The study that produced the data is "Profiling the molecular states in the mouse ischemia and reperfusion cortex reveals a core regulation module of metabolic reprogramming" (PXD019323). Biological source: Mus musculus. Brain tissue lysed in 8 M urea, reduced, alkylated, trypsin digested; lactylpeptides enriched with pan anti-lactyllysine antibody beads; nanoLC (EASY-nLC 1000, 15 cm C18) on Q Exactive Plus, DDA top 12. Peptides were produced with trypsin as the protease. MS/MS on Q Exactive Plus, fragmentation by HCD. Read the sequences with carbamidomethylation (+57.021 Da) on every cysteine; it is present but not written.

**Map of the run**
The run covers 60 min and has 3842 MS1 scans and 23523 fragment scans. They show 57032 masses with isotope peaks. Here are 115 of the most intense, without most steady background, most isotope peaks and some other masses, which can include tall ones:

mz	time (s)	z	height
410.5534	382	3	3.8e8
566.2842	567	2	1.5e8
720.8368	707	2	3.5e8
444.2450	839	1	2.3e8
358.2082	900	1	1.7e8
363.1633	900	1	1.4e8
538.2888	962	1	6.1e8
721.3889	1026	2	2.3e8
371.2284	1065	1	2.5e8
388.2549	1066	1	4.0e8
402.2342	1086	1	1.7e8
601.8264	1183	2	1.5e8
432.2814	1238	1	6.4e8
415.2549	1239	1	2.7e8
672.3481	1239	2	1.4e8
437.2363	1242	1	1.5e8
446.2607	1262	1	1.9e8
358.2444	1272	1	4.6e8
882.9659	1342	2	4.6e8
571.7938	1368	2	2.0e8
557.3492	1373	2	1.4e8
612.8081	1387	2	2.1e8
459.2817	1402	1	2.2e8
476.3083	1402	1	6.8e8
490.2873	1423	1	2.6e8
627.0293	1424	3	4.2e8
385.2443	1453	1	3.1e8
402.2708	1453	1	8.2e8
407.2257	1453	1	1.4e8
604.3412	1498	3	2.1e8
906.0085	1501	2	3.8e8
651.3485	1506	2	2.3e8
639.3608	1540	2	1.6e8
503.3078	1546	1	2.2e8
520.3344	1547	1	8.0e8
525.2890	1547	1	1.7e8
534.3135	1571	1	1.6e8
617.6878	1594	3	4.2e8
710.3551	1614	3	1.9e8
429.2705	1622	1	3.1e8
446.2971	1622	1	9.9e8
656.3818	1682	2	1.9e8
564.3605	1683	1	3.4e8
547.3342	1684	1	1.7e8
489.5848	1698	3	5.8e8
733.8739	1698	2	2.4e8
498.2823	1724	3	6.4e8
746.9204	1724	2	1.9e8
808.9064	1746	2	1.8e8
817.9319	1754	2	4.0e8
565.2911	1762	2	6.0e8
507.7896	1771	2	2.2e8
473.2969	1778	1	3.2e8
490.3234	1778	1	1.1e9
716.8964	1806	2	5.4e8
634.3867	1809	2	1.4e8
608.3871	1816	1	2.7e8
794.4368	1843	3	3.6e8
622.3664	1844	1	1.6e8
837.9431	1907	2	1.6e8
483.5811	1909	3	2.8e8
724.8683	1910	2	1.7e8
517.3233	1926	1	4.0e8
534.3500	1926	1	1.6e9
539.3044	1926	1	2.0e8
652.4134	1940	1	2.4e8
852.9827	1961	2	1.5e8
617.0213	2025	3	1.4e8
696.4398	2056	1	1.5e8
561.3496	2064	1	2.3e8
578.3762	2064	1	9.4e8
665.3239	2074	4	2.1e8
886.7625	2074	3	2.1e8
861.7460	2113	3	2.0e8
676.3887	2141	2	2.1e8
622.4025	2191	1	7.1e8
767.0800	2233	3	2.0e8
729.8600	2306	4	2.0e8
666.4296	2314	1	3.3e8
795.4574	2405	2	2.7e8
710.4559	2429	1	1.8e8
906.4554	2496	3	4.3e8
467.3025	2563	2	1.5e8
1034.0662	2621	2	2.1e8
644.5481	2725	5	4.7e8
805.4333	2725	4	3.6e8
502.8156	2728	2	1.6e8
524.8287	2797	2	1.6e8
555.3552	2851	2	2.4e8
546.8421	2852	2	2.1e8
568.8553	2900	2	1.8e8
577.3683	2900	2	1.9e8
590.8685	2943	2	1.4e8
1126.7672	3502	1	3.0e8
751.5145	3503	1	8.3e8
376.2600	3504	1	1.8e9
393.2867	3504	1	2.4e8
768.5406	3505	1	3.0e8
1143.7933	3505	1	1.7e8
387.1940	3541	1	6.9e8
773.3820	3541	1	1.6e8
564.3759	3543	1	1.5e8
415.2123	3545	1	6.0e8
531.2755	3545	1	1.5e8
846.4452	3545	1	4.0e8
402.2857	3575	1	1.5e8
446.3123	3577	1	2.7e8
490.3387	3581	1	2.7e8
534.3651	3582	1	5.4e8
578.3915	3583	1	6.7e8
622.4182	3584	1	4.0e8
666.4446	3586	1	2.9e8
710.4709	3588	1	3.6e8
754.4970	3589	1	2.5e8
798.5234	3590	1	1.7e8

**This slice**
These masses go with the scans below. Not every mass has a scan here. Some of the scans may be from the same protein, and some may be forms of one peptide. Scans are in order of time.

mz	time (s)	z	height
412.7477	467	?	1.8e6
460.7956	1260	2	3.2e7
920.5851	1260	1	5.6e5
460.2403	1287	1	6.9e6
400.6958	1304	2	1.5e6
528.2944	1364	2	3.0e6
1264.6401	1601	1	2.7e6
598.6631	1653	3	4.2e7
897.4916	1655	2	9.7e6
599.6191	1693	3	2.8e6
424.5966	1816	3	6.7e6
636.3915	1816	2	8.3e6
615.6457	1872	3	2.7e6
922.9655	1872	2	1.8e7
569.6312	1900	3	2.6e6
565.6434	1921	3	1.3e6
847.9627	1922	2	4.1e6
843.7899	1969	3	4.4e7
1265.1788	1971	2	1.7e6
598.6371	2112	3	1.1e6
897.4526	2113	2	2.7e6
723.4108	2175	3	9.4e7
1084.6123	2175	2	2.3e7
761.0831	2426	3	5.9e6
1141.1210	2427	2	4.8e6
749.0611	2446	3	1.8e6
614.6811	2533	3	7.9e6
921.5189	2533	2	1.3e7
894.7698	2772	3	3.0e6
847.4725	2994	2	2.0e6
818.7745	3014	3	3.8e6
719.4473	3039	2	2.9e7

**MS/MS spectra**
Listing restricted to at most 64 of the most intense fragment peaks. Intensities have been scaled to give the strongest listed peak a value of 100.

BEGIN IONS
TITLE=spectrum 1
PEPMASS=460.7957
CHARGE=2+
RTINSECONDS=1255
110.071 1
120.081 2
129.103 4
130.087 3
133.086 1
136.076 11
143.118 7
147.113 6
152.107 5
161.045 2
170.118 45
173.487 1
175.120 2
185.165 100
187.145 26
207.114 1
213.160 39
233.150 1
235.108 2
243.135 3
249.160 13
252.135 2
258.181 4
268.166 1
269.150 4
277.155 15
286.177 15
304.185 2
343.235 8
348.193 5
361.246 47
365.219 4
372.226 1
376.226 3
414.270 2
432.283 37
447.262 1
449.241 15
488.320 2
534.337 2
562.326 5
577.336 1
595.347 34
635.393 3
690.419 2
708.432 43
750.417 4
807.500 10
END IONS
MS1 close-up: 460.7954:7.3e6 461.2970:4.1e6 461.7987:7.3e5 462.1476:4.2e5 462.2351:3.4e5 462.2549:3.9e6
ID: IVLYAK[+86.0368]K - 0.90
Protein: Clathrin heavy chain 1 (Cltc, Q68FD5)
Annotated peaks:
147.113: y1
361.246: y2
432.283: y3
595.347: y4
708.432: y5
807.500: y6
213.160: b2
129.103: y1-H2O
130.087: y1-NH3
343.235: y2-H2O
414.270: y3-H2O
577.336: y4-H2O
185.165: a2
207.114: YA-CO internal
235.108: YA internal
249.160: LY-CO internal
258.181: AK[+86.0368]-CO internal
277.155: LY internal
286.177: AK[+86.0368] internal
348.193: LYA internal
376.226: VLY internal
447.262: VLYA internal
449.241: YAK[+86.0368] internal
562.326: LYAK[+86.0368] internal
136.076: imm(Y)

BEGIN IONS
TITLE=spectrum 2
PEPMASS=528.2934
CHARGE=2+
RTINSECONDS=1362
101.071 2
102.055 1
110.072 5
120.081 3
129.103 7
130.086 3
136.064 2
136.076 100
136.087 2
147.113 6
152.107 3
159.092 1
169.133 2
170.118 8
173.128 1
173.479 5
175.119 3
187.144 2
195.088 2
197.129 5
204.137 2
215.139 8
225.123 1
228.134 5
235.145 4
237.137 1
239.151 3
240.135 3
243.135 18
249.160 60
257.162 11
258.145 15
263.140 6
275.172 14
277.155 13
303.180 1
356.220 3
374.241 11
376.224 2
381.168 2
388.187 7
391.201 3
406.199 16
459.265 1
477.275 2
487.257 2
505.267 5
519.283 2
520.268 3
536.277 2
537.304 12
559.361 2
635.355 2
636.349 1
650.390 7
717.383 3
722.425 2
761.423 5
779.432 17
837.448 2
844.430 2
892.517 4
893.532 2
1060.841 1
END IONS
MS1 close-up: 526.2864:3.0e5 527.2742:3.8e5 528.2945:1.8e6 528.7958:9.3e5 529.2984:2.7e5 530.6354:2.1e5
ID: YIEIYVQK - 0.99
Protein: Clathrin heavy chain 1 (Cltc, Q68FD5)
Annotated peaks:
147.113: y1
275.172: y2
374.241: y3
537.304: y4
650.390: y5
779.432: y6
892.517: y7
277.155: b2
406.199: b3
519.283: b4
129.103: y1-H2O
130.086: y1-NH3
257.162: y2-H2O
258.145: y2-NH3
761.423: y6-H2O
388.187: b3-H2O
249.160: a2
215.139: IE-CO internal
225.123: IE-H2O internal
228.134: VQ internal
235.145: YV-CO internal
243.135: IE internal
263.140: YV internal
356.220: IEI internal
376.224: IYV internal
391.201: YVQ internal
505.267: EIYV internal
101.071: imm(Q)
102.055: imm(E)
136.076: imm(Y)

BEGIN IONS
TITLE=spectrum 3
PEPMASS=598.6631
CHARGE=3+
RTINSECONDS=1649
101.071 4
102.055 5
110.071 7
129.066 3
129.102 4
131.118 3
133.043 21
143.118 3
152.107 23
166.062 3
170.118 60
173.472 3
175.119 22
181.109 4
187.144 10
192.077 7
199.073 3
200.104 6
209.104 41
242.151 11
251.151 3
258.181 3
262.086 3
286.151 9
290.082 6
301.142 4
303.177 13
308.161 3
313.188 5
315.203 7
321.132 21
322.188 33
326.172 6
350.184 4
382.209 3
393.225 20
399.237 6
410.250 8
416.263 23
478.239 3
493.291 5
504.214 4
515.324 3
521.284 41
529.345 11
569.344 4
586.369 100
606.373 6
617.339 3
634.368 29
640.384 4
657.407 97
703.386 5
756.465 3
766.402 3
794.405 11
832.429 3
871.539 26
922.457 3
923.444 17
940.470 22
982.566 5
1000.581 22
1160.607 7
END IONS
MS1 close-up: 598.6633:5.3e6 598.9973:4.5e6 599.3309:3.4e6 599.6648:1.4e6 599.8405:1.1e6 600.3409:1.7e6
ID: AHIAQLCEK[+86.0368]AGLLQR - 0.90
Protein: Clathrin heavy chain 1 (Cltc, Q68FD5)
Annotated peaks:
175.119: y1
303.177: y2
416.263: y3
529.345: y4
586.369: y5
657.407: y6
871.539: y7
1000.581: y8
1160.607: y9
209.104: b2
322.188: b3
393.225: b4
521.284: b5
634.368: b6
794.405: b7
923.444: b8
286.151: y2-NH3
399.237: y3-NH3
569.344: y5-NH3
640.384: y6-NH3
982.566: y8-H2O
617.339: b6-NH3
181.109: a2
493.291: a5
606.373: a6
766.402: a7
129.066: AG internal
200.104: AQ internal
242.151: QL internal
251.151: HI internal
262.086: CE-CO internal
290.082: CE internal
313.188: IAQ internal
504.214: CEK[+86.0368] internal
101.071: imm(Q)
102.055: imm(E)
110.071: imm(H)
133.043: imm(C(cam))

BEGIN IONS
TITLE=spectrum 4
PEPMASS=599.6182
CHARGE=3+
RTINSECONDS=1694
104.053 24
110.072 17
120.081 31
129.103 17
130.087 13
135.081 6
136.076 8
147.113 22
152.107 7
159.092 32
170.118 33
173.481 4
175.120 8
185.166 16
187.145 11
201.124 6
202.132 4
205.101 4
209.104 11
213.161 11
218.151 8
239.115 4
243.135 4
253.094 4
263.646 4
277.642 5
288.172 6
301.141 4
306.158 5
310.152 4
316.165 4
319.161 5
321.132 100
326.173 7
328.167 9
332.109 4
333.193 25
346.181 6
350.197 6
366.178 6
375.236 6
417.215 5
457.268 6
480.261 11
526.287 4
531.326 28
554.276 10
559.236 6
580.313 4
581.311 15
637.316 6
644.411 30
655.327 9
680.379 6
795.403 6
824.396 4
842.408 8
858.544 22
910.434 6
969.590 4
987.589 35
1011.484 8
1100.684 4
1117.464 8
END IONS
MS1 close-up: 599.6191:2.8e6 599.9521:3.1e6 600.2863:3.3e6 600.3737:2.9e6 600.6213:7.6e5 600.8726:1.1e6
ID: MK[+86.0368]AHTMTDDVTFWK - 0.75
Protein: Clathrin heavy chain 1 (Cltc, Q68FD5), if the peptide is right
Annotated peaks:
147.113: y1
333.193: y2
480.261: y3
581.311: y4
680.379: y5
795.403: y6
910.434: y7
1011.484: y8
346.181: b2
417.215: b3
554.276: b4
277.642: b4^2+
655.327: b5
328.167: b5^2+
1117.464: b9
559.236: b9^2+
129.103: y1-H2O
130.087: y1-NH3
316.165: y2-NH3
824.396: y13-H2O^2+
637.316: b5-H2O
319.161: b5-H2O^2+
310.152: AHT internal
332.109: TDD internal
104.053: imm(M)
110.072: imm(H)
120.081: imm(F)
159.092: imm(W)

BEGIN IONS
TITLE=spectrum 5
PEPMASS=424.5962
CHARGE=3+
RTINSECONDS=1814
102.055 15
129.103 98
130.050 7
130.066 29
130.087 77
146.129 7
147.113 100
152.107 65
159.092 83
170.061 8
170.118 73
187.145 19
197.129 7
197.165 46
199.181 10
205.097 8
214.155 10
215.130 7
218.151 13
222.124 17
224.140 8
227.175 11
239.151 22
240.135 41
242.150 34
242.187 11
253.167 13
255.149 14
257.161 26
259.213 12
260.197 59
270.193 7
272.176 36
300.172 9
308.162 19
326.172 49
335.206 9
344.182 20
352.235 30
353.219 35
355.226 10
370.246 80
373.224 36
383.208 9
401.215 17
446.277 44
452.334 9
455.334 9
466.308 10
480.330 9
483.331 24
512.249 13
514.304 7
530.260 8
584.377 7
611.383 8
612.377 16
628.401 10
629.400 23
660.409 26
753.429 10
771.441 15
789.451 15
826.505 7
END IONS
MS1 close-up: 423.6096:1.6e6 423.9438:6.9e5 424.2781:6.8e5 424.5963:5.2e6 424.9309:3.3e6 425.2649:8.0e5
ID: KQLLEK[+86.0368]WLK - 0.90
Protein: Clathrin heavy chain 1 (Cltc, Q68FD5)
Annotated peaks:
147.113: y1
260.197: y2
446.277: y3
660.409: y4
789.451: y5
257.161: b2
370.246: b3
483.331: b4
612.377: b5
826.505: b6
129.103: y1-H2O
130.087: y1-NH3
242.187: y2-H2O
215.130: y3-NH3^2+
771.441: y5-H2O
239.151: b2-H2O
240.135: b2-NH3
352.235: b3-H2O
353.219: b3-NH3
466.308: b4-NH3
455.334: a4
584.377: a5
199.181: LL-CO internal
214.155: QL-CO internal
227.175: LL internal
242.150: QL internal
272.176: WL-CO internal
300.172: WL internal
326.172: EK[+86.0368]-H2O internal
344.182: EK[+86.0368] internal
512.249: EK[+86.0368]W-H2O internal
514.304: K[+86.0368]WL internal
530.260: EK[+86.0368]W internal
102.055: imm(E)
159.092: imm(W)

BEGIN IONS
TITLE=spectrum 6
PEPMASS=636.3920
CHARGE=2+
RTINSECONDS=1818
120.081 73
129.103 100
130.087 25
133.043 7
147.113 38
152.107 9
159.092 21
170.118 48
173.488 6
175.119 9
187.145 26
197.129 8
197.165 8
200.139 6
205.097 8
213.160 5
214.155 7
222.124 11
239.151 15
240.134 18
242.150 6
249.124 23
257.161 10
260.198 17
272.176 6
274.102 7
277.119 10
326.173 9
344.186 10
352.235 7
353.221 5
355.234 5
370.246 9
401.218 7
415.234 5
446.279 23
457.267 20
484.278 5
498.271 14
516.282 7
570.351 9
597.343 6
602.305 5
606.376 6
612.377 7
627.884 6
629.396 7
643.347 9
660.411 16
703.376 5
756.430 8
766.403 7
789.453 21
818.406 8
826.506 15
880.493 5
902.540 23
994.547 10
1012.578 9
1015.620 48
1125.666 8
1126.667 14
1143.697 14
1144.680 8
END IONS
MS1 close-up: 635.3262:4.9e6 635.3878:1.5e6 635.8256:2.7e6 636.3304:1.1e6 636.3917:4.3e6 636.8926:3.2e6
The same neutral mass as scan 5, in a different charge state and at about the same time. Recurring here: scan 5's b3, b5, b6, y1, y2, y3, y4 and y5.
ID: KQLLEK[+86.0368]WLK - 0.90
Protein: Clathrin heavy chain 1 (Cltc, Q68FD5)
Annotated peaks:
147.113: y1
260.198: y2
446.279: y3
660.411: y4
789.453: y5
902.540: y6
1015.620: y7
1143.697: y8
257.161: b2
370.246: b3
612.377: b5
826.506: b6
1012.578: b7
1125.666: b8
129.103: y1-H2O
130.087: y1-NH3
1126.667: y8-NH3
239.151: b2-H2O
240.134: b2-NH3
352.235: b3-H2O
353.221: b3-NH3
627.884: p-NH3^2+
355.234: QLL internal
457.267: LEK[+86.0368] internal
484.278: QLLE internal
570.351: LLEK[+86.0368] internal
643.347: LEK[+86.0368]W internal
159.092: imm(W)

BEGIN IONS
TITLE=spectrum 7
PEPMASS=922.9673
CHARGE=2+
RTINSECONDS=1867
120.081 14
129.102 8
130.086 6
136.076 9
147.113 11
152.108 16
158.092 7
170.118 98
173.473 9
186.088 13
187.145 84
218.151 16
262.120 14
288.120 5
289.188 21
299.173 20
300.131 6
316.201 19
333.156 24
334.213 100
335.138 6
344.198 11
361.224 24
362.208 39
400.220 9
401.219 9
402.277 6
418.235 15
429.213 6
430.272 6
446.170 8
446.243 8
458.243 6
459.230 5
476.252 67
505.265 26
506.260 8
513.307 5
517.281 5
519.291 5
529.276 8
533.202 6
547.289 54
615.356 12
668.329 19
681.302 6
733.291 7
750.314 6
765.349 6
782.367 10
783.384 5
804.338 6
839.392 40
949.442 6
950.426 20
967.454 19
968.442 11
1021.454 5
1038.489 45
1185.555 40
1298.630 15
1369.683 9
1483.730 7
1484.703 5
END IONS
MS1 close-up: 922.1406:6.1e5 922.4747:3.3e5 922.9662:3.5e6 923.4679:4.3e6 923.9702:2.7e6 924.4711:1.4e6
ID: K[+86.0368]FNALFAQGNYSEAAK - 0.90
Protein: Clathrin heavy chain 1 (Cltc, Q68FD5)
Annotated peaks:
147.113: y1
218.151: y2
289.188: y3
418.235: y4
505.265: y5
668.329: y6
782.367: y7
839.392: y8
967.454: y9
1038.489: y10
1185.555: y11
1298.630: y12
1369.683: y13
1483.730: y14
362.208: b2
476.252: b3
547.289: b4
129.102: y1-H2O
130.086: y1-NH3
400.220: y4-H2O
765.349: y7-NH3
949.442: y9-H2O
950.426: y9-NH3
1021.454: y10-NH3
344.198: b2-H2O
458.243: b3-H2O
459.230: b3-NH3
529.276: b4-H2O
187.145: a1
334.213: a2
519.291: a4
158.092: NA-CO internal
186.088: NA internal
262.120: FN internal
288.120: SEA internal
299.173: NAL internal
300.131: QGN internal
333.156: FNA internal
335.138: GNY internal
446.243: FNAL internal
120.081: imm(F)
136.076: imm(Y)

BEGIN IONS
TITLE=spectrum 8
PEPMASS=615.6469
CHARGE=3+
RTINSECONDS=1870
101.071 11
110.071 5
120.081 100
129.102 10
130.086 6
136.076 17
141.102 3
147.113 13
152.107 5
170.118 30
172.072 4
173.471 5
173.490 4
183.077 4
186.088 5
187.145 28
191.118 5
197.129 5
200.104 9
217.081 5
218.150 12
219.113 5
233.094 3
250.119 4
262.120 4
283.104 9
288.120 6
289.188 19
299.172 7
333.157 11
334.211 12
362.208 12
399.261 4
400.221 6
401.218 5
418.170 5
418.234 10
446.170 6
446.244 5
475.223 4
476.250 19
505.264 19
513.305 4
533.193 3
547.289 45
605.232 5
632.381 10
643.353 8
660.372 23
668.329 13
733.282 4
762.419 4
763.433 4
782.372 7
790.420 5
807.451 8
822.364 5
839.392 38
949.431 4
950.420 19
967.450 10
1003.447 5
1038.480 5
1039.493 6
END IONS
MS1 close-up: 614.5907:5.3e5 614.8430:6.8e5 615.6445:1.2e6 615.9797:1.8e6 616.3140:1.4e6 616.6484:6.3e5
Same neutral mass as scan 7, at another charge and at about the same time. Shared peaks include that scan's y3, y4, y5, y6, y7, y8, y9 and y10.
ID: K[+86.0368]FNALFAQGNYSEAAK - 0.90
Protein: Clathrin heavy chain 1 (Cltc, Q68FD5)
Annotated peaks:
147.113: y1
218.150: y2
289.188: y3
418.234: y4
505.264: y5
668.329: y6
782.372: y7
839.392: y8
967.450: y9
1038.480: y10
362.208: b2
476.250: b3
547.289: b4
660.372: b5
129.102: y1-H2O
130.086: y1-NH3
400.221: y4-H2O
822.364: y8-NH3
949.431: y9-H2O
950.420: y9-NH3
475.223: y9-H2O^2+
643.353: b5-NH3
790.420: b6-NH3
187.145: a1
334.211: a2
632.381: a5
172.072: GN internal
186.088: NA internal
191.118: FA-CO internal
200.104: AQ internal
217.081: SE internal
219.113: FA internal
262.120: FN internal
288.120: SEA internal
299.172: NAL internal
333.157: FNA internal
446.244: FNAL internal
101.071: imm(Q)
120.081: imm(F)
136.076: imm(Y)

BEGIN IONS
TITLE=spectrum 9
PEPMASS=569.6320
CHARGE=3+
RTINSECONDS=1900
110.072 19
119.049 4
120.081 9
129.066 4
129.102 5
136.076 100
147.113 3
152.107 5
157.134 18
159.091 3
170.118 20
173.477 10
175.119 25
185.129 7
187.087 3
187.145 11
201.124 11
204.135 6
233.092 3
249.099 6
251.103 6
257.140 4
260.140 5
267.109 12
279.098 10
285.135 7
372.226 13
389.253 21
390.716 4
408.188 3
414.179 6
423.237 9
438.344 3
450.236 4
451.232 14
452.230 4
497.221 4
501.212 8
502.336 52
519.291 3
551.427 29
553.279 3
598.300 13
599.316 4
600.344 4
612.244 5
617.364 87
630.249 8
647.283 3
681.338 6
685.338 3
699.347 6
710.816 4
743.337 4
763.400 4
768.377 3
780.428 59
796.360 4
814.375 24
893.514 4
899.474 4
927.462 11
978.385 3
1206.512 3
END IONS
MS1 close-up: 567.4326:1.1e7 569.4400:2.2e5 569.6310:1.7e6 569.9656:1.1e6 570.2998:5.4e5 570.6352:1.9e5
ID: ALEHFTDLYDIK[+86.0368]R - 0.90
Protein: Clathrin heavy chain 1 (Cltc, Q68FD5)
Annotated peaks:
175.119: y1
389.253: y2
502.336: y3
617.364: y4
780.428: y5
390.716: y5^2+
893.514: y6
185.129: b2
451.232: b4
598.300: b5
699.347: b6
814.375: b7
927.462: b8
372.226: y2-NH3
763.400: y5-NH3
681.338: b6-H2O
796.360: b7-H2O
157.134: a2
423.237: a4
249.099: EH-H2O internal
251.103: YD-CO internal
257.140: HF-CO internal
267.109: EH internal
279.098: YD internal
285.135: HF internal
414.179: EHF internal
501.212: HFTD internal
110.072: imm(H)
120.081: imm(F)
136.076: imm(Y)

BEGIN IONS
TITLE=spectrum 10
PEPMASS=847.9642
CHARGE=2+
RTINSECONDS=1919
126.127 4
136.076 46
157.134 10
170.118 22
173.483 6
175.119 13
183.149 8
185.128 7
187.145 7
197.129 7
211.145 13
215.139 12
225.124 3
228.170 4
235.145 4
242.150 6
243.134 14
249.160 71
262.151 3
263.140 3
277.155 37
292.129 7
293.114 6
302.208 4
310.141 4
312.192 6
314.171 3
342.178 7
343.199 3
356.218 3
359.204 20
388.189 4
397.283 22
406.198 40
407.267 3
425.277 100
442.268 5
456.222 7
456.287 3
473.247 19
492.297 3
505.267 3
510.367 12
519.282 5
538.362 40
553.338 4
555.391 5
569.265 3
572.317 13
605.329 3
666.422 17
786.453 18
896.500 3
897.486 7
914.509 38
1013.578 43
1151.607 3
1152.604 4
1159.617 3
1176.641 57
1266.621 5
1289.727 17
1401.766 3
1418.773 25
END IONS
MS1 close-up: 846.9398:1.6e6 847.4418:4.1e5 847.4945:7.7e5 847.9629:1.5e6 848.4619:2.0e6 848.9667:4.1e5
Against scan 2, this peptide measures about 639.34 Da heavier. Shared peaks include scan 2's b2, b3 and b4. Moved by the same mass: that scan's y1 to 786.453 (y6 here), y2 to 914.509 (y7 here), y3 to 1013.578 (y8 here), y4 to 1176.641 (y9 here), y5 to 1289.727 (y10 here).
ID: YIEIYVQK[+86.0368]VNPSR - 0.90
Protein: Clathrin heavy chain 1 (Cltc, Q68FD5)
Annotated peaks:
175.119: y1
262.151: y2
359.204: y3
473.247: y4
572.317: y5
786.453: y6
914.509: y7
1013.578: y8
1176.641: y9
1289.727: y10
1418.773: y11
277.155: b2
406.198: b3
519.282: b4
342.178: y3-NH3
456.222: y4-NH3
896.500: y7-H2O
897.486: y7-NH3
1159.617: y9-NH3
388.189: b3-H2O
249.160: a2
215.139: IE-CO internal
225.124: IE-H2O internal
235.145: YV-CO internal
243.134: IE internal
263.140: YV internal
343.199: QK[+86.0368] internal
356.218: IEI internal
442.268: VQK[+86.0368] internal
505.267: EIYV internal
605.329: YVQK[+86.0368] internal
136.076: imm(Y)

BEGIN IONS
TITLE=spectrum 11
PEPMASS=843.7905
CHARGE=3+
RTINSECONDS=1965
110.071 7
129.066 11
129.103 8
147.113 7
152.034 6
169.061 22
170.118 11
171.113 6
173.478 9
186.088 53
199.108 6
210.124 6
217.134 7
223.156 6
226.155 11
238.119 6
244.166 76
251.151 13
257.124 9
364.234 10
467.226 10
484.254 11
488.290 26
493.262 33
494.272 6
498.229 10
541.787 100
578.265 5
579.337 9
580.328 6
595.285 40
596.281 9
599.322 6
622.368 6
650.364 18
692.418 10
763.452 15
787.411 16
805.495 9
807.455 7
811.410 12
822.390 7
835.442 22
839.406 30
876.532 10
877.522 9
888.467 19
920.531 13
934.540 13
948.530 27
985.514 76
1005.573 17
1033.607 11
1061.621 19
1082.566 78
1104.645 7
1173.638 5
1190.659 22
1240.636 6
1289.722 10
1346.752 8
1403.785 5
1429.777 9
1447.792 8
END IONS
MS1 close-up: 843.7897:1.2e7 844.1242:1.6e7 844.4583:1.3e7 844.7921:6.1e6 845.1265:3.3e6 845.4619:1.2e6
ID: GQAGGK[+86.0368]LHIIEVGTPPTGNQPFPK - 0.90
Protein: Clathrin heavy chain 1 (Cltc, Q68FD5)
Annotated peaks:
147.113: y1
244.166: y2
488.290: y4
787.411: y7
888.467: y8
985.514: y9
493.262: y9^2+
1082.566: y10
541.787: y10^2+
1240.636: y12
186.088: b2
257.124: b3
835.442: b8
948.530: b9
1061.621: b10
1190.659: b11
1289.722: b12
1346.752: b13
1447.792: b14
129.103: y1-H2O
226.155: y2-H2O
599.322: y5-NH3
484.254: y9-H2O^2+
169.061: b2-NH3
1173.638: b11-NH3
1429.777: b14-H2O
807.455: a8
920.531: a9
129.066: AG internal
171.113: TP-CO internal
199.108: TP internal
223.156: LH-CO internal
251.151: LH internal
364.234: LHI internal
467.226: PPTGN internal
498.229: PTGNQ internal
595.285: PPTGNQ internal
110.071: imm(H)

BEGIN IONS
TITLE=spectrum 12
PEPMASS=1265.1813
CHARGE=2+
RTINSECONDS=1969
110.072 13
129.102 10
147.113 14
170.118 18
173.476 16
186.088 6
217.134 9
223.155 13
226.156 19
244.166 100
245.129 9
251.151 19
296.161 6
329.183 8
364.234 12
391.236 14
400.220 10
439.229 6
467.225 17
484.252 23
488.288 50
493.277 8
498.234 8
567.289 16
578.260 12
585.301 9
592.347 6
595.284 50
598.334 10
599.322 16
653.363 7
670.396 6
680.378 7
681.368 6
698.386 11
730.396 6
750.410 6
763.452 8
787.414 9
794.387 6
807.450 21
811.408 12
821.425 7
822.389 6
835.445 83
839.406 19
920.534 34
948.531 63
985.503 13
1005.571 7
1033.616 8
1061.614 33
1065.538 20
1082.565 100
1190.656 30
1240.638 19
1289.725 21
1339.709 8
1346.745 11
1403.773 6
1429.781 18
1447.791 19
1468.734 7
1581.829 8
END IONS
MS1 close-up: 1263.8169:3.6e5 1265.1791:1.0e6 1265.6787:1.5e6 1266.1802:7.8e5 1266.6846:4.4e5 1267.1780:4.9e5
Same neutral mass as scan 11, at another charge and at about the same time. Recurring here: scan 11's b13, b14, y1, y2, y4, y7, y10 and y12.
ID: GQAGGK[+86.0368]LHIIEVGTPPTGNQPFPK - 0.90
Protein: Clathrin heavy chain 1 (Cltc, Q68FD5)
Annotated peaks:
147.113: y1
244.166: y2
391.236: y3
488.288: y4
730.396: y6
787.414: y7
1082.565: y10
1240.638: y12
1339.709: y13
1468.734: y14
1581.829: y15
186.088: b2
585.301: b6
698.386: b7
835.445: b8
948.531: b9
1061.614: b10
1190.656: b11
1289.725: b12
1346.745: b13
1447.791: b14
129.102: y1-H2O
226.156: y2-H2O
599.322: y5-NH3
1065.538: y10-NH3
567.289: b6-H2O
680.378: b7-H2O
1429.781: b14-H2O
807.450: a8
920.534: a9
1033.616: a10
217.134: PF-CO internal
223.155: LH-CO internal
245.129: PF internal
251.151: LH internal
296.161: TPP internal
329.183: GGK[+86.0368] internal
364.234: LHI internal
400.220: AGGK[+86.0368] internal
467.225: PPTGN internal
493.277: HIIE internal
498.234: PTGNQ internal
595.284: PPTGNQ internal
110.072: imm(H)

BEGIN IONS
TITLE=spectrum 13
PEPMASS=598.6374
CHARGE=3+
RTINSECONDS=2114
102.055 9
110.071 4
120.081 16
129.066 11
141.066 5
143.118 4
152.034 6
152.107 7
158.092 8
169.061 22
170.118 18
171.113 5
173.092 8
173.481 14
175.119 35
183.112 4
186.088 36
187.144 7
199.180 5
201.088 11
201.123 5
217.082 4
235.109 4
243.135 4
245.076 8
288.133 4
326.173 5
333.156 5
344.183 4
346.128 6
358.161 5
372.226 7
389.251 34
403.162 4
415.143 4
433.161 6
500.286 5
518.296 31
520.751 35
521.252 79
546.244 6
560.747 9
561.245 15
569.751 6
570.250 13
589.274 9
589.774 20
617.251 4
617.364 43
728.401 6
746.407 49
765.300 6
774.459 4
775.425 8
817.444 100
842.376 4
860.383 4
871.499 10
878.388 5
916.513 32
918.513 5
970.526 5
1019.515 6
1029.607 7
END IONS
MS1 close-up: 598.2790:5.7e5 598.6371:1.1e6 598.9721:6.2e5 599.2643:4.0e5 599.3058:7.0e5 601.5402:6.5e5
ID: GQFSTDELVAEVEK[+86.0368]R - 0.90
Protein: Clathrin heavy chain 1 (Cltc, Q68FD5)
Annotated peaks:
175.119: y1
389.251: y2
518.296: y3
617.364: y4
746.407: y5
817.444: y6
916.513: y7
1029.607: y8
186.088: b2
333.156: b3
765.300: b7
878.388: b8
372.226: y2-NH3
500.286: y3-H2O
728.401: y5-H2O
169.061: b2-NH3
403.162: b4-NH3
860.383: b8-H2O
158.092: a2
143.118: VA-CO internal
171.113: VA internal
173.092: AE-CO internal
201.088: AE internal
217.082: TD internal
235.109: FS internal
243.135: EL internal
245.076: DE internal
326.173: EK[+86.0368]-H2O internal
344.183: EK[+86.0368] internal
346.128: TDE internal
358.161: DEL internal
433.161: STDE internal
102.055: imm(E)
120.081: imm(F)

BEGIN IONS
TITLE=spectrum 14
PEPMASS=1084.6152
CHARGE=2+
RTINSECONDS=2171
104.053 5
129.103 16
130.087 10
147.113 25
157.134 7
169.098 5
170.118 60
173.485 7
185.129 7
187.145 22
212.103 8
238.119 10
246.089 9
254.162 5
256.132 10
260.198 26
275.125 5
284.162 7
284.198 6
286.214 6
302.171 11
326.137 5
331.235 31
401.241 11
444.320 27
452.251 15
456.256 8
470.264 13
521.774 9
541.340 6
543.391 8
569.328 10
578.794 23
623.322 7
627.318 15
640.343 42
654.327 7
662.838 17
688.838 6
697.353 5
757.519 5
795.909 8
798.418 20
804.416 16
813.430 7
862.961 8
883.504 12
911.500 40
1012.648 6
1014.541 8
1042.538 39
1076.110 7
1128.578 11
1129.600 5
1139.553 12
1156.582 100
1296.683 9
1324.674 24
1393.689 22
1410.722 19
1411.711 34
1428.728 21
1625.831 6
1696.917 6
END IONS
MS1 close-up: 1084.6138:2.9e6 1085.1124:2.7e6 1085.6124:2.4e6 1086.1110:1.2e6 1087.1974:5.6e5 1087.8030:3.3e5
ID: RPISADSAIMNPASK[+86.0368]VIALK - 0.90
Protein: Clathrin heavy chain 1 (Cltc, Q68FD5)
Annotated peaks:
147.113: y1
260.198: y2
331.235: y3
444.320: y4
543.391: y5
757.519: y6
1012.648: y9
254.162: b2
640.343: b6
798.418: b8
911.500: b9
1042.538: b10
521.774: b10^2+
1156.582: b11
578.794: b11^2+
627.318: b12^2+
1324.674: b13
662.838: b13^2+
1411.711: b14
1625.831: b15
813.430: b15^2+
862.961: b16^2+
129.103: y1-H2O
130.087: y1-NH3
1696.917: y16-H2O
623.322: b6-NH3
1139.553: b11-NH3
654.327: b13-NH3^2+
1393.689: b14-H2O
697.353: b14-H2O^2+
804.416: b15-H2O^2+
883.504: a9
1014.541: a10
1296.683: a13
1076.110: p-NH3^2+
157.134: AI-CO internal
169.098: PA internal
185.129: AI internal
212.103: NP internal
238.119: PAS-H2O internal
246.089: MN internal
256.132: PAS internal
284.162: SK[+86.0368]-H2O internal
284.198: VIA internal
302.171: SK[+86.0368] internal
401.241: SK[+86.0368]V internal
470.264: PASK[+86.0368] internal
569.328: PASK[+86.0368]V internal
104.053: imm(M)

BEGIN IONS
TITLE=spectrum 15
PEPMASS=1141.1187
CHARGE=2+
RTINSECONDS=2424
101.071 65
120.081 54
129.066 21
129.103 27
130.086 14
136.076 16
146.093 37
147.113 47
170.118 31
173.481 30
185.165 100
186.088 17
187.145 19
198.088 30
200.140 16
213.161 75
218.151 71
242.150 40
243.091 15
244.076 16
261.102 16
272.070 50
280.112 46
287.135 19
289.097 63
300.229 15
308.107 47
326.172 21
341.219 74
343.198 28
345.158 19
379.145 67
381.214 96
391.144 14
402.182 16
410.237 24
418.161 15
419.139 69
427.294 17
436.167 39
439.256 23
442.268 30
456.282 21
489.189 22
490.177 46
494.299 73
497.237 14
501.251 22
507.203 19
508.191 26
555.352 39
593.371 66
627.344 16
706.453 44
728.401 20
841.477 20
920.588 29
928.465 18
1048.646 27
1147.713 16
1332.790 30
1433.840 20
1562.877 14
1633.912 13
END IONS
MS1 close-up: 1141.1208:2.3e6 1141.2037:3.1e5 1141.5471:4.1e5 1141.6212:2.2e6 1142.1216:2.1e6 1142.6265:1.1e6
ID: VIQCFAETGQVQK[+86.0368]IVLYAK - 0.90
Protein: Clathrin heavy chain 1 (Cltc, Q68FD5)
Annotated peaks:
147.113: y1
218.151: y2
381.214: y3
494.299: y4
593.371: y5
706.453: y6
920.588: y7
1048.646: y8
1147.713: y9
1332.790: y11
1433.840: y12
1562.877: y13
1633.912: y14
213.161: b2
341.219: b3
501.251: b4
129.103: y1-H2O
130.086: y1-NH3
200.140: y2-H2O
185.165: a2
186.088: GQ internal
242.150: IQ internal
261.102: QC-CO internal
280.112: CF-CO internal
287.135: TGQ internal
289.097: QC internal
308.107: CF internal
343.198: QK[+86.0368] internal
379.145: CFA internal
402.182: IQC internal
427.294: K[+86.0368]IV internal
436.167: QCF internal
442.268: VQK[+86.0368] internal
456.282: QK[+86.0368]I internal
507.203: QCFA internal
508.191: CFAE internal
555.352: VQK[+86.0368]I internal
101.071: imm(Q)
120.081: imm(F)
136.076: imm(Y)

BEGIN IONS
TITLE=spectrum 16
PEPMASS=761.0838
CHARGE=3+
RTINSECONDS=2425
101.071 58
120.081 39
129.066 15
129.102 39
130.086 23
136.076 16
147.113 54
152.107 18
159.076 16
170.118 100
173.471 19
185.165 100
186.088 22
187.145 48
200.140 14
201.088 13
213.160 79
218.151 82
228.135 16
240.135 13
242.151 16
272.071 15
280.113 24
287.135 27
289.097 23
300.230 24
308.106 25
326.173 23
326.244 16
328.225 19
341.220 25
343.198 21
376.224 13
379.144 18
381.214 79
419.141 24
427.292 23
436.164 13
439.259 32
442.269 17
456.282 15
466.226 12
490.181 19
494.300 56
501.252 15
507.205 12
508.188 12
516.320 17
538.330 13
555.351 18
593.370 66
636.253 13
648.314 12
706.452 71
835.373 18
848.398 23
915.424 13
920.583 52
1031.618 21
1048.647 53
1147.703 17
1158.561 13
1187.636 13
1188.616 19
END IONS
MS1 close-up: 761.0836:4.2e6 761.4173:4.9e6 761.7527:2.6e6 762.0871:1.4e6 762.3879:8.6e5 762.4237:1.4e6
Same neutral mass as scan 15, at another charge and at about the same time. Shared peaks include scan 15's y2, y3, y4, y5, y6, y7, y8 and y9.
ID: VIQCFAETGQVQK[+86.0368]IVLYAK - 0.90
Protein: Clathrin heavy chain 1 (Cltc, Q68FD5)
Annotated peaks:
147.113: y1
218.151: y2
381.214: y3
494.300: y4
593.370: y5
706.452: y6
920.583: y7
1048.647: y8
1147.703: y9
213.160: b2
341.220: b3
501.252: b4
648.314: b5
848.398: b7
129.102: y1-H2O
130.086: y1-NH3
200.140: y2-H2O
1031.618: y8-NH3
185.165: a2
159.076: TG internal
186.088: GQ internal
201.088: AE internal
228.135: QV internal
242.151: IQ internal
280.113: CF-CO internal
287.135: TGQ internal
289.097: QC internal
300.230: K[+86.0368]I-CO internal
308.106: CF internal
326.244: IVL internal
328.225: K[+86.0368]I internal
343.198: QK[+86.0368] internal
376.224: VLY internal
379.144: CFA internal
427.292: K[+86.0368]IV internal
436.164: QCF internal
442.269: VQK[+86.0368] internal
456.282: QK[+86.0368]I internal
507.205: QCFA internal
508.188: CFAE internal
555.351: VQK[+86.0368]I internal
101.071: imm(Q)
120.081: imm(F)
136.076: imm(Y)

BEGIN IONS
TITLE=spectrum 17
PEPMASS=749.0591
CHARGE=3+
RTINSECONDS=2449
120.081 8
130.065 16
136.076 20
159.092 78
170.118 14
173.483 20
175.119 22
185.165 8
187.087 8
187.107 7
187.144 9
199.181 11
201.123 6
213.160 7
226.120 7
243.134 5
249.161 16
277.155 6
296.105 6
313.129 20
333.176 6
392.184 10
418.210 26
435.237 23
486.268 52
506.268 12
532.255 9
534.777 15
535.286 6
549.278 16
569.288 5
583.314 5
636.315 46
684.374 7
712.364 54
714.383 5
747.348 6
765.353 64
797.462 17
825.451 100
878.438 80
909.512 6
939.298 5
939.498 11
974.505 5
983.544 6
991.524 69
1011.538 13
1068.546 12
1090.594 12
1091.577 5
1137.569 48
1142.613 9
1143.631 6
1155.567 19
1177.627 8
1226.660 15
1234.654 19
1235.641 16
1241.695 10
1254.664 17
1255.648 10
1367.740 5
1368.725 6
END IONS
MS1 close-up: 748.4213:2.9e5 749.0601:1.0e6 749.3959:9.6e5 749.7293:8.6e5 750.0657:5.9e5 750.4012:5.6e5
ID: RK[+86.0368]DPELWGSVLLESNPYR - 0.90
Protein: Clathrin heavy chain 1 (Cltc, Q68FD5)
Annotated peaks:
175.119: y1
435.237: y3
549.278: y4
636.315: y5
765.353: y6
878.438: y7
991.524: y8
1090.594: y9
1177.627: y10
1234.654: y11
486.268: b3
583.314: b4
712.364: b5
825.451: b6
1011.538: b7
506.268: b7^2+
1068.546: b8
534.777: b8^2+
1155.567: b9
1254.664: b10
1367.740: b11
684.374: b11^2+
418.210: y3-NH3
532.255: y4-NH3
747.348: y6-H2O
974.505: y8-NH3
1137.569: b9-H2O
569.288: b9-H2O^2+
1226.660: a10
185.165: VL-CO internal
187.107: SV internal
213.160: VL internal
243.134: EL internal
136.076: imm(Y)
159.092: imm(W)

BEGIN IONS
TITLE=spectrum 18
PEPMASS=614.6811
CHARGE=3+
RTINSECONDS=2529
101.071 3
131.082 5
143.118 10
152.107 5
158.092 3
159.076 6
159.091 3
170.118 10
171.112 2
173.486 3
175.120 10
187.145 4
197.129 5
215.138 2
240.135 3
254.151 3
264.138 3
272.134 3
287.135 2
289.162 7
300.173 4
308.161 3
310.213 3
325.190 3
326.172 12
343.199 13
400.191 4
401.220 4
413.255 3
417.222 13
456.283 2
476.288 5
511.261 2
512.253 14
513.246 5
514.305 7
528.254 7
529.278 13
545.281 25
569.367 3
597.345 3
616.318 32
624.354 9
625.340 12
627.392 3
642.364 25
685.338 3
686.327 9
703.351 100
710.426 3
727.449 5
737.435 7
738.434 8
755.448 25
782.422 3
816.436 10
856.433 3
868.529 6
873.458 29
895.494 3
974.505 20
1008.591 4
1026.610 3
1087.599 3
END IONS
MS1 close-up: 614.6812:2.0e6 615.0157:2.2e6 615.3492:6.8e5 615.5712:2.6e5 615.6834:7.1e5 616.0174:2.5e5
ID: QK[+86.0368]WLLLTGISAQQNR - 0.90
Protein: Clathrin heavy chain 1 (Cltc, Q68FD5)
Annotated peaks:
175.120: y1
289.162: y2
417.222: y3
545.281: y4
616.318: y5
703.351: y6
816.436: y7
873.458: y8
974.505: y9
1087.599: y10
343.199: b2
529.278: b3
642.364: b4
755.448: b5
868.529: b6
1026.610: b8
158.092: y1-NH3
272.134: y2-NH3
400.191: y3-NH3
528.254: y4-NH3
685.338: y6-H2O
686.327: y6-NH3
856.433: y8-NH3
325.190: b2-H2O
326.172: b2-NH3
512.253: b3-NH3
624.354: b4-H2O
625.340: b4-NH3
737.435: b5-H2O
476.288: b7-H2O^2+
1008.591: b8-H2O
101.071: a1
727.449: a5
131.082: TG-CO internal
143.118: GI-CO internal
159.076: TG internal
171.112: GI internal
187.145: LT-CO internal
197.129: LT-H2O internal
215.138: LT internal
287.135: SAQ internal
300.173: WL internal
401.220: K[+86.0368]W internal
413.255: WLL internal
514.305: K[+86.0368]WL internal
627.392: K[+86.0368]WLL internal
159.091: imm(W)

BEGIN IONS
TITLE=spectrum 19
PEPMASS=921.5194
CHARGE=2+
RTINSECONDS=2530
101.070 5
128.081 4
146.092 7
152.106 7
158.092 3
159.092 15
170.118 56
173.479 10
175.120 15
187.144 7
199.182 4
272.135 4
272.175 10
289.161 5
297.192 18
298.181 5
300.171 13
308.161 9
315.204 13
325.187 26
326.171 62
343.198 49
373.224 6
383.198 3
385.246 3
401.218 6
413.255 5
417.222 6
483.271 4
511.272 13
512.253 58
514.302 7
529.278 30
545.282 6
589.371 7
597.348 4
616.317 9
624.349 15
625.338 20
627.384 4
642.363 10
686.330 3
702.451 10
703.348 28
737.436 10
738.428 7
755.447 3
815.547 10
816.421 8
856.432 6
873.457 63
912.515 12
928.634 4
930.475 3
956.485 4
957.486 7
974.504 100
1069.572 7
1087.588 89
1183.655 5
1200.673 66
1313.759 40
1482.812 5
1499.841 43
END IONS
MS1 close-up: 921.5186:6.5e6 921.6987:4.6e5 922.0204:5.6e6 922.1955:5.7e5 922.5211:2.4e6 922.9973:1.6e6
Same neutral mass as scan 18, at another charge and at about the same time. The peaks in common include that scan's y2, y3, y4, y5, y6, y8, y9 and y10.
ID: QK[+86.0368]WLLLTGISAQQNR - 0.90
Protein: Clathrin heavy chain 1 (Cltc, Q68FD5)
Annotated peaks:
175.120: y1
289.161: y2
417.222: y3
545.282: y4
616.317: y5
703.348: y6
873.457: y8
974.504: y9
1087.588: y10
1200.673: y11
1313.759: y12
1499.841: y13
343.198: b2
529.278: b3
642.363: b4
755.447: b5
158.092: y1-NH3
272.135: y2-NH3
686.330: y6-NH3
856.432: y8-NH3
956.485: y9-H2O
957.486: y9-NH3
1069.572: y10-H2O
1183.655: y11-NH3
1482.812: y13-NH3
325.187: b2-H2O
326.171: b2-NH3
511.272: b3-H2O
512.253: b3-NH3
624.349: b4-H2O
625.338: b4-NH3
737.436: b5-H2O
101.070: a1
315.204: a2
912.515: p-H2O^2+
272.175: WL-CO internal
300.171: WL internal
373.224: K[+86.0368]W-CO internal
385.246: LLTG internal
401.218: K[+86.0368]W internal
413.255: WLL internal
514.302: K[+86.0368]WL internal
627.384: K[+86.0368]WLL internal
159.092: imm(W)

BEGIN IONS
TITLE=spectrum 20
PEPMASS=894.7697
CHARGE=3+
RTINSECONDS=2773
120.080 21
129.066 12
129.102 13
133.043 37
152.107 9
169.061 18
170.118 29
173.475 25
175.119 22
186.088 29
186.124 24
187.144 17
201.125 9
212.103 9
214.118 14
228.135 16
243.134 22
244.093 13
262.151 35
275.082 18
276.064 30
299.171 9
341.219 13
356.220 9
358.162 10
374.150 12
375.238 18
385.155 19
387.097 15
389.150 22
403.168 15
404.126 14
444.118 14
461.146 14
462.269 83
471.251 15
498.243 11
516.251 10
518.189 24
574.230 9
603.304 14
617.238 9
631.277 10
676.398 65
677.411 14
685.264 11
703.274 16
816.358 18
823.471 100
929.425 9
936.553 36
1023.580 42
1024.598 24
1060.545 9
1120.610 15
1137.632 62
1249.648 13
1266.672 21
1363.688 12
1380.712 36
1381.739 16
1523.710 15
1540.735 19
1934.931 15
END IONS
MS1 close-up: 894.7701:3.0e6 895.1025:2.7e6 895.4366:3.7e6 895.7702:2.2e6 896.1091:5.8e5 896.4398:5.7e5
ID: GQCDLELINVCNENSLFK[+86.0368]SLSR - 0.90
Protein: Clathrin heavy chain 1 (Cltc, Q68FD5)
Annotated peaks:
175.119: y1
262.151: y2
375.238: y3
462.269: y4
676.398: y5
823.471: y6
936.553: y7
1023.580: y8
1137.632: y9
1266.672: y10
1380.712: y11
1540.735: y12
186.088: b2
461.146: b4
574.230: b5
703.274: b6
816.358: b7
1120.610: y9-NH3
1249.648: y10-NH3
1363.688: y11-NH3
1523.710: y12-NH3
169.061: b2-NH3
444.118: b4-NH3
685.264: b6-H2O
186.124: NV-CO internal
201.125: SL internal
214.118: NV internal
228.135: IN internal
243.134: LE internal
244.093: NE internal
275.082: CN internal
276.064: CD internal
341.219: LIN internal
356.220: LEL internal
358.162: DLE internal
374.150: NVC internal
389.150: CDL internal
404.126: QCD internal
518.189: CDLE internal
120.080: imm(F)
133.043: imm(C(cam))

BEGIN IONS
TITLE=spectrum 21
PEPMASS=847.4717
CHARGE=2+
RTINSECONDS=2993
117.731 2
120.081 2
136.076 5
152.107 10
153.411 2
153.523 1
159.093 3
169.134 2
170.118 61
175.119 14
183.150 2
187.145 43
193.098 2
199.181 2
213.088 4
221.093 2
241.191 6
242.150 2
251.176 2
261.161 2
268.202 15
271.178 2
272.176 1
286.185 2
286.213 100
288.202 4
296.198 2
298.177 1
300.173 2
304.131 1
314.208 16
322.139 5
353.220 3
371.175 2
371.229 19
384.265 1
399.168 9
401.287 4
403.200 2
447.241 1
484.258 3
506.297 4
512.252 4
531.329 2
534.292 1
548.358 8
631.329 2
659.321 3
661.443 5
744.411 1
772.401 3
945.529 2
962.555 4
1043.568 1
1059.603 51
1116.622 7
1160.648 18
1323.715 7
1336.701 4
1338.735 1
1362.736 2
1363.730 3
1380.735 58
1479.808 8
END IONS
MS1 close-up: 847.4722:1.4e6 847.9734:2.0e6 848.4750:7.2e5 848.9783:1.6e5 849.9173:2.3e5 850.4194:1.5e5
ID: K[+86.0368]VGYTPDWIFLLR - 0.90
Protein: Clathrin heavy chain 1 (Cltc, Q68FD5)
Annotated peaks:
175.119: y1
288.202: y2
401.287: y3
548.358: y4
661.443: y5
962.555: y7
1059.603: y8
1160.648: y9
1323.715: y10
1380.735: y11
1479.808: y12
314.208: b2
371.229: b3
534.292: b4
271.178: y2-NH3
384.265: y3-NH3
531.329: y4-NH3
945.529: y7-NH3
1362.736: y11-H2O
296.198: b2-H2O
353.220: b3-H2O
187.145: a1
286.213: a2
506.297: a4
193.098: GY-CO internal
213.088: PD internal
221.093: GY internal
261.161: IF internal
272.176: WI-CO internal
300.173: WI internal
304.131: GYT-H2O internal
322.139: GYT internal
399.168: PDW internal
447.241: WIF internal
512.252: PDWI internal
659.321: PDWIF internal
772.401: PDWIFL internal
120.081: imm(F)
136.076: imm(Y)
159.093: imm(W)
1363.730: y11-H2O isotope

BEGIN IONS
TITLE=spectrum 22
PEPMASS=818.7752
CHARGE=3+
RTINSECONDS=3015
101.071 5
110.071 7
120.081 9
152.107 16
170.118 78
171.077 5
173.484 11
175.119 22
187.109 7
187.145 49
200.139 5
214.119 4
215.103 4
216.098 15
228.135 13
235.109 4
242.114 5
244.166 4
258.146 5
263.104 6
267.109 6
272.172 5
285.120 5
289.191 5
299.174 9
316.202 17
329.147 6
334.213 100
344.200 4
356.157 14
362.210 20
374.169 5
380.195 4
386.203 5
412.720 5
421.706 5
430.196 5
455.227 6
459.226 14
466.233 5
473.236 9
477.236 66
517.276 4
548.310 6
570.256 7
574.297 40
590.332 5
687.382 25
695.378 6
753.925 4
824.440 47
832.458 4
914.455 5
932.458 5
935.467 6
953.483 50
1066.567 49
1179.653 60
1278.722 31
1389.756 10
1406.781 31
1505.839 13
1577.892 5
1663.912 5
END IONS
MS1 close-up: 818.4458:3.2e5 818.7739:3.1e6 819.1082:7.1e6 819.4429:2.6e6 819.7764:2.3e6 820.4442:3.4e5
ID: K[+86.0368]FDVNTSAVQVLIEHIGNLDR - 0.90
Protein: Clathrin heavy chain 1 (Cltc, Q68FD5)
Annotated peaks:
175.119: y1
517.276: y4
574.297: y5
687.382: y6
824.440: y7
412.720: y7^2+
953.483: y8
1066.567: y9
1179.653: y10
590.332: y10^2+
1278.722: y11
1406.781: y12
1505.839: y13
1663.912: y15
832.458: y15^2+
362.210: b2
477.236: b3
386.203: y3-NH3
935.467: y8-H2O
1389.756: y12-NH3
695.378: y12-NH3^2+
459.226: b3-H2O
466.233: b8-H2O^2+
187.145: a1
334.213: a2
187.109: DV-CO internal
200.139: VQ-CO internal
214.119: VN internal
215.103: DV internal
216.098: NT internal
228.135: VQ internal
235.109: FD-CO internal
258.146: SAV internal
263.104: FD internal
267.109: EH internal
299.174: AVQ internal
329.147: DVN internal
374.169: NTSA internal
380.195: IEH internal
430.196: DVNT internal
101.071: imm(Q)
110.071: imm(H)
120.081: imm(F)

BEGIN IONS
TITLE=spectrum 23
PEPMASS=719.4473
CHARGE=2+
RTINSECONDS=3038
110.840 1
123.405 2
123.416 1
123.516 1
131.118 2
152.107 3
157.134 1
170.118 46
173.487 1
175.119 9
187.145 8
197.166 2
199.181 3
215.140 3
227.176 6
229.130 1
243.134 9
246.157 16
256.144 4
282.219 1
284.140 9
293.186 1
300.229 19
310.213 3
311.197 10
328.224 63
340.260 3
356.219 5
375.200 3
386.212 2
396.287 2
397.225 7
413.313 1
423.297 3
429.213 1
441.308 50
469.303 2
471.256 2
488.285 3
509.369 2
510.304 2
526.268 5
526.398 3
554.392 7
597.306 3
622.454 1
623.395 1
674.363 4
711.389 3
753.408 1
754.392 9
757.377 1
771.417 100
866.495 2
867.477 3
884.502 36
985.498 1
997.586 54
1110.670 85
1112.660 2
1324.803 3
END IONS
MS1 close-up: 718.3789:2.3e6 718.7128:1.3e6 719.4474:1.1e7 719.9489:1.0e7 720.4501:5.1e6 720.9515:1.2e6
ID: LK[+86.0368]LLLPWLEAR - 0.90
Protein: Clathrin heavy chain 1 (Cltc, Q68FD5)
Annotated peaks:
175.119: y1
246.157: y2
375.200: y3
488.285: y4
674.363: y5
771.417: y6
386.212: y6^2+
884.502: y7
997.586: y8
1110.670: y9
1324.803: y10
328.224: b2
441.308: b3
554.392: b4
229.130: y2-NH3
471.256: y4-NH3
753.408: y6-H2O
754.392: y6-NH3
866.495: y7-H2O
867.477: y7-NH3
310.213: b2-H2O
311.197: b2-NH3
423.297: b3-H2O
300.229: a2
413.313: a3
526.398: a4
199.181: LL-CO internal
215.140: LE-CO internal
227.176: LL internal
243.134: LE internal
256.144: PW-CO internal
284.140: PW internal
340.260: LLL internal
397.225: LPW internal
429.213: WLE internal
526.268: PWLE internal
597.306: PWLEA internal

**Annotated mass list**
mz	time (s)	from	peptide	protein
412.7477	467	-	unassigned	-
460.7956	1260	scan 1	IVLYAK[+86.0368]K	Cltc
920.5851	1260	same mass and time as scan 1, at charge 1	IVLYAK[+86.0368]K	Cltc
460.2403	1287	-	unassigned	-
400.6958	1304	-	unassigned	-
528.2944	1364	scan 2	YIEIYVQK	Cltc
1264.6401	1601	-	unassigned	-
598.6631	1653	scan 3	AHIAQLCEK[+86.0368]AGLLQR	Cltc
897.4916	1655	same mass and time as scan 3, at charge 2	AHIAQLCEK[+86.0368]AGLLQR	Cltc
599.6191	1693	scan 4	MK[+86.0368]AHTMTDDVTFWK (uncertain)	Cltc, if the peptide is right
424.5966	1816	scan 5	KQLLEK[+86.0368]WLK	Cltc
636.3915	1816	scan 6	KQLLEK[+86.0368]WLK	Cltc
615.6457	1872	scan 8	K[+86.0368]FNALFAQGNYSEAAK	Cltc
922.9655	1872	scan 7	K[+86.0368]FNALFAQGNYSEAAK	Cltc
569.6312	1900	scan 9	ALEHFTDLYDIK[+86.0368]R	Cltc
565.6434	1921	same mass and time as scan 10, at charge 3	YIEIYVQK[+86.0368]VNPSR	Cltc
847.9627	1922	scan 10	YIEIYVQK[+86.0368]VNPSR	Cltc
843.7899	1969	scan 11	GQAGGK[+86.0368]LHIIEVGTPPTGNQPFPK	Cltc
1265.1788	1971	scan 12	GQAGGK[+86.0368]LHIIEVGTPPTGNQPFPK	Cltc
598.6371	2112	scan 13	GQFSTDELVAEVEK[+86.0368]R	Cltc
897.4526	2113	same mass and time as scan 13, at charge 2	GQFSTDELVAEVEK[+86.0368]R	Cltc
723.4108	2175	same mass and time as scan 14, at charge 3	RPISADSAIMNPASK[+86.0368]VIALK	Cltc
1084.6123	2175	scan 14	RPISADSAIMNPASK[+86.0368]VIALK	Cltc
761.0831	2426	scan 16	VIQCFAETGQVQK[+86.0368]IVLYAK	Cltc
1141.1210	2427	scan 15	VIQCFAETGQVQK[+86.0368]IVLYAK	Cltc
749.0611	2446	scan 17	RK[+86.0368]DPELWGSVLLESNPYR	Cltc
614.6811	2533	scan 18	QK[+86.0368]WLLLTGISAQQNR	Cltc
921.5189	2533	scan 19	QK[+86.0368]WLLLTGISAQQNR	Cltc
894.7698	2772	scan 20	GQCDLELINVCNENSLFK[+86.0368]SLSR	Cltc
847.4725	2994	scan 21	K[+86.0368]VGYTPDWIFLLR	Cltc
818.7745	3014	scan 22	K[+86.0368]FDVNTSAVQVLIEHIGNLDR	Cltc
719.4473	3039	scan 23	LK[+86.0368]LLLPWLEAR	Cltc

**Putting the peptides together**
- Scans 1, 2, 3, 5, 6, 7, 8, 9, 10, 11, 12, 13, 14, 15, 16, 17, 18, 19, 20, 21, 22 and 23: 17 peptides of Clathrin heavy chain 1 (Cltc, Q68FD5). These scans cover residues 64-83, 162-176, 222-245, 367-382, 445-453, 488-519, 611-638, 799-811, 838-852, 855-865, 924-945, 950-967 and 1074-1094 of its 1675 residues. Scan 4 may belong here too.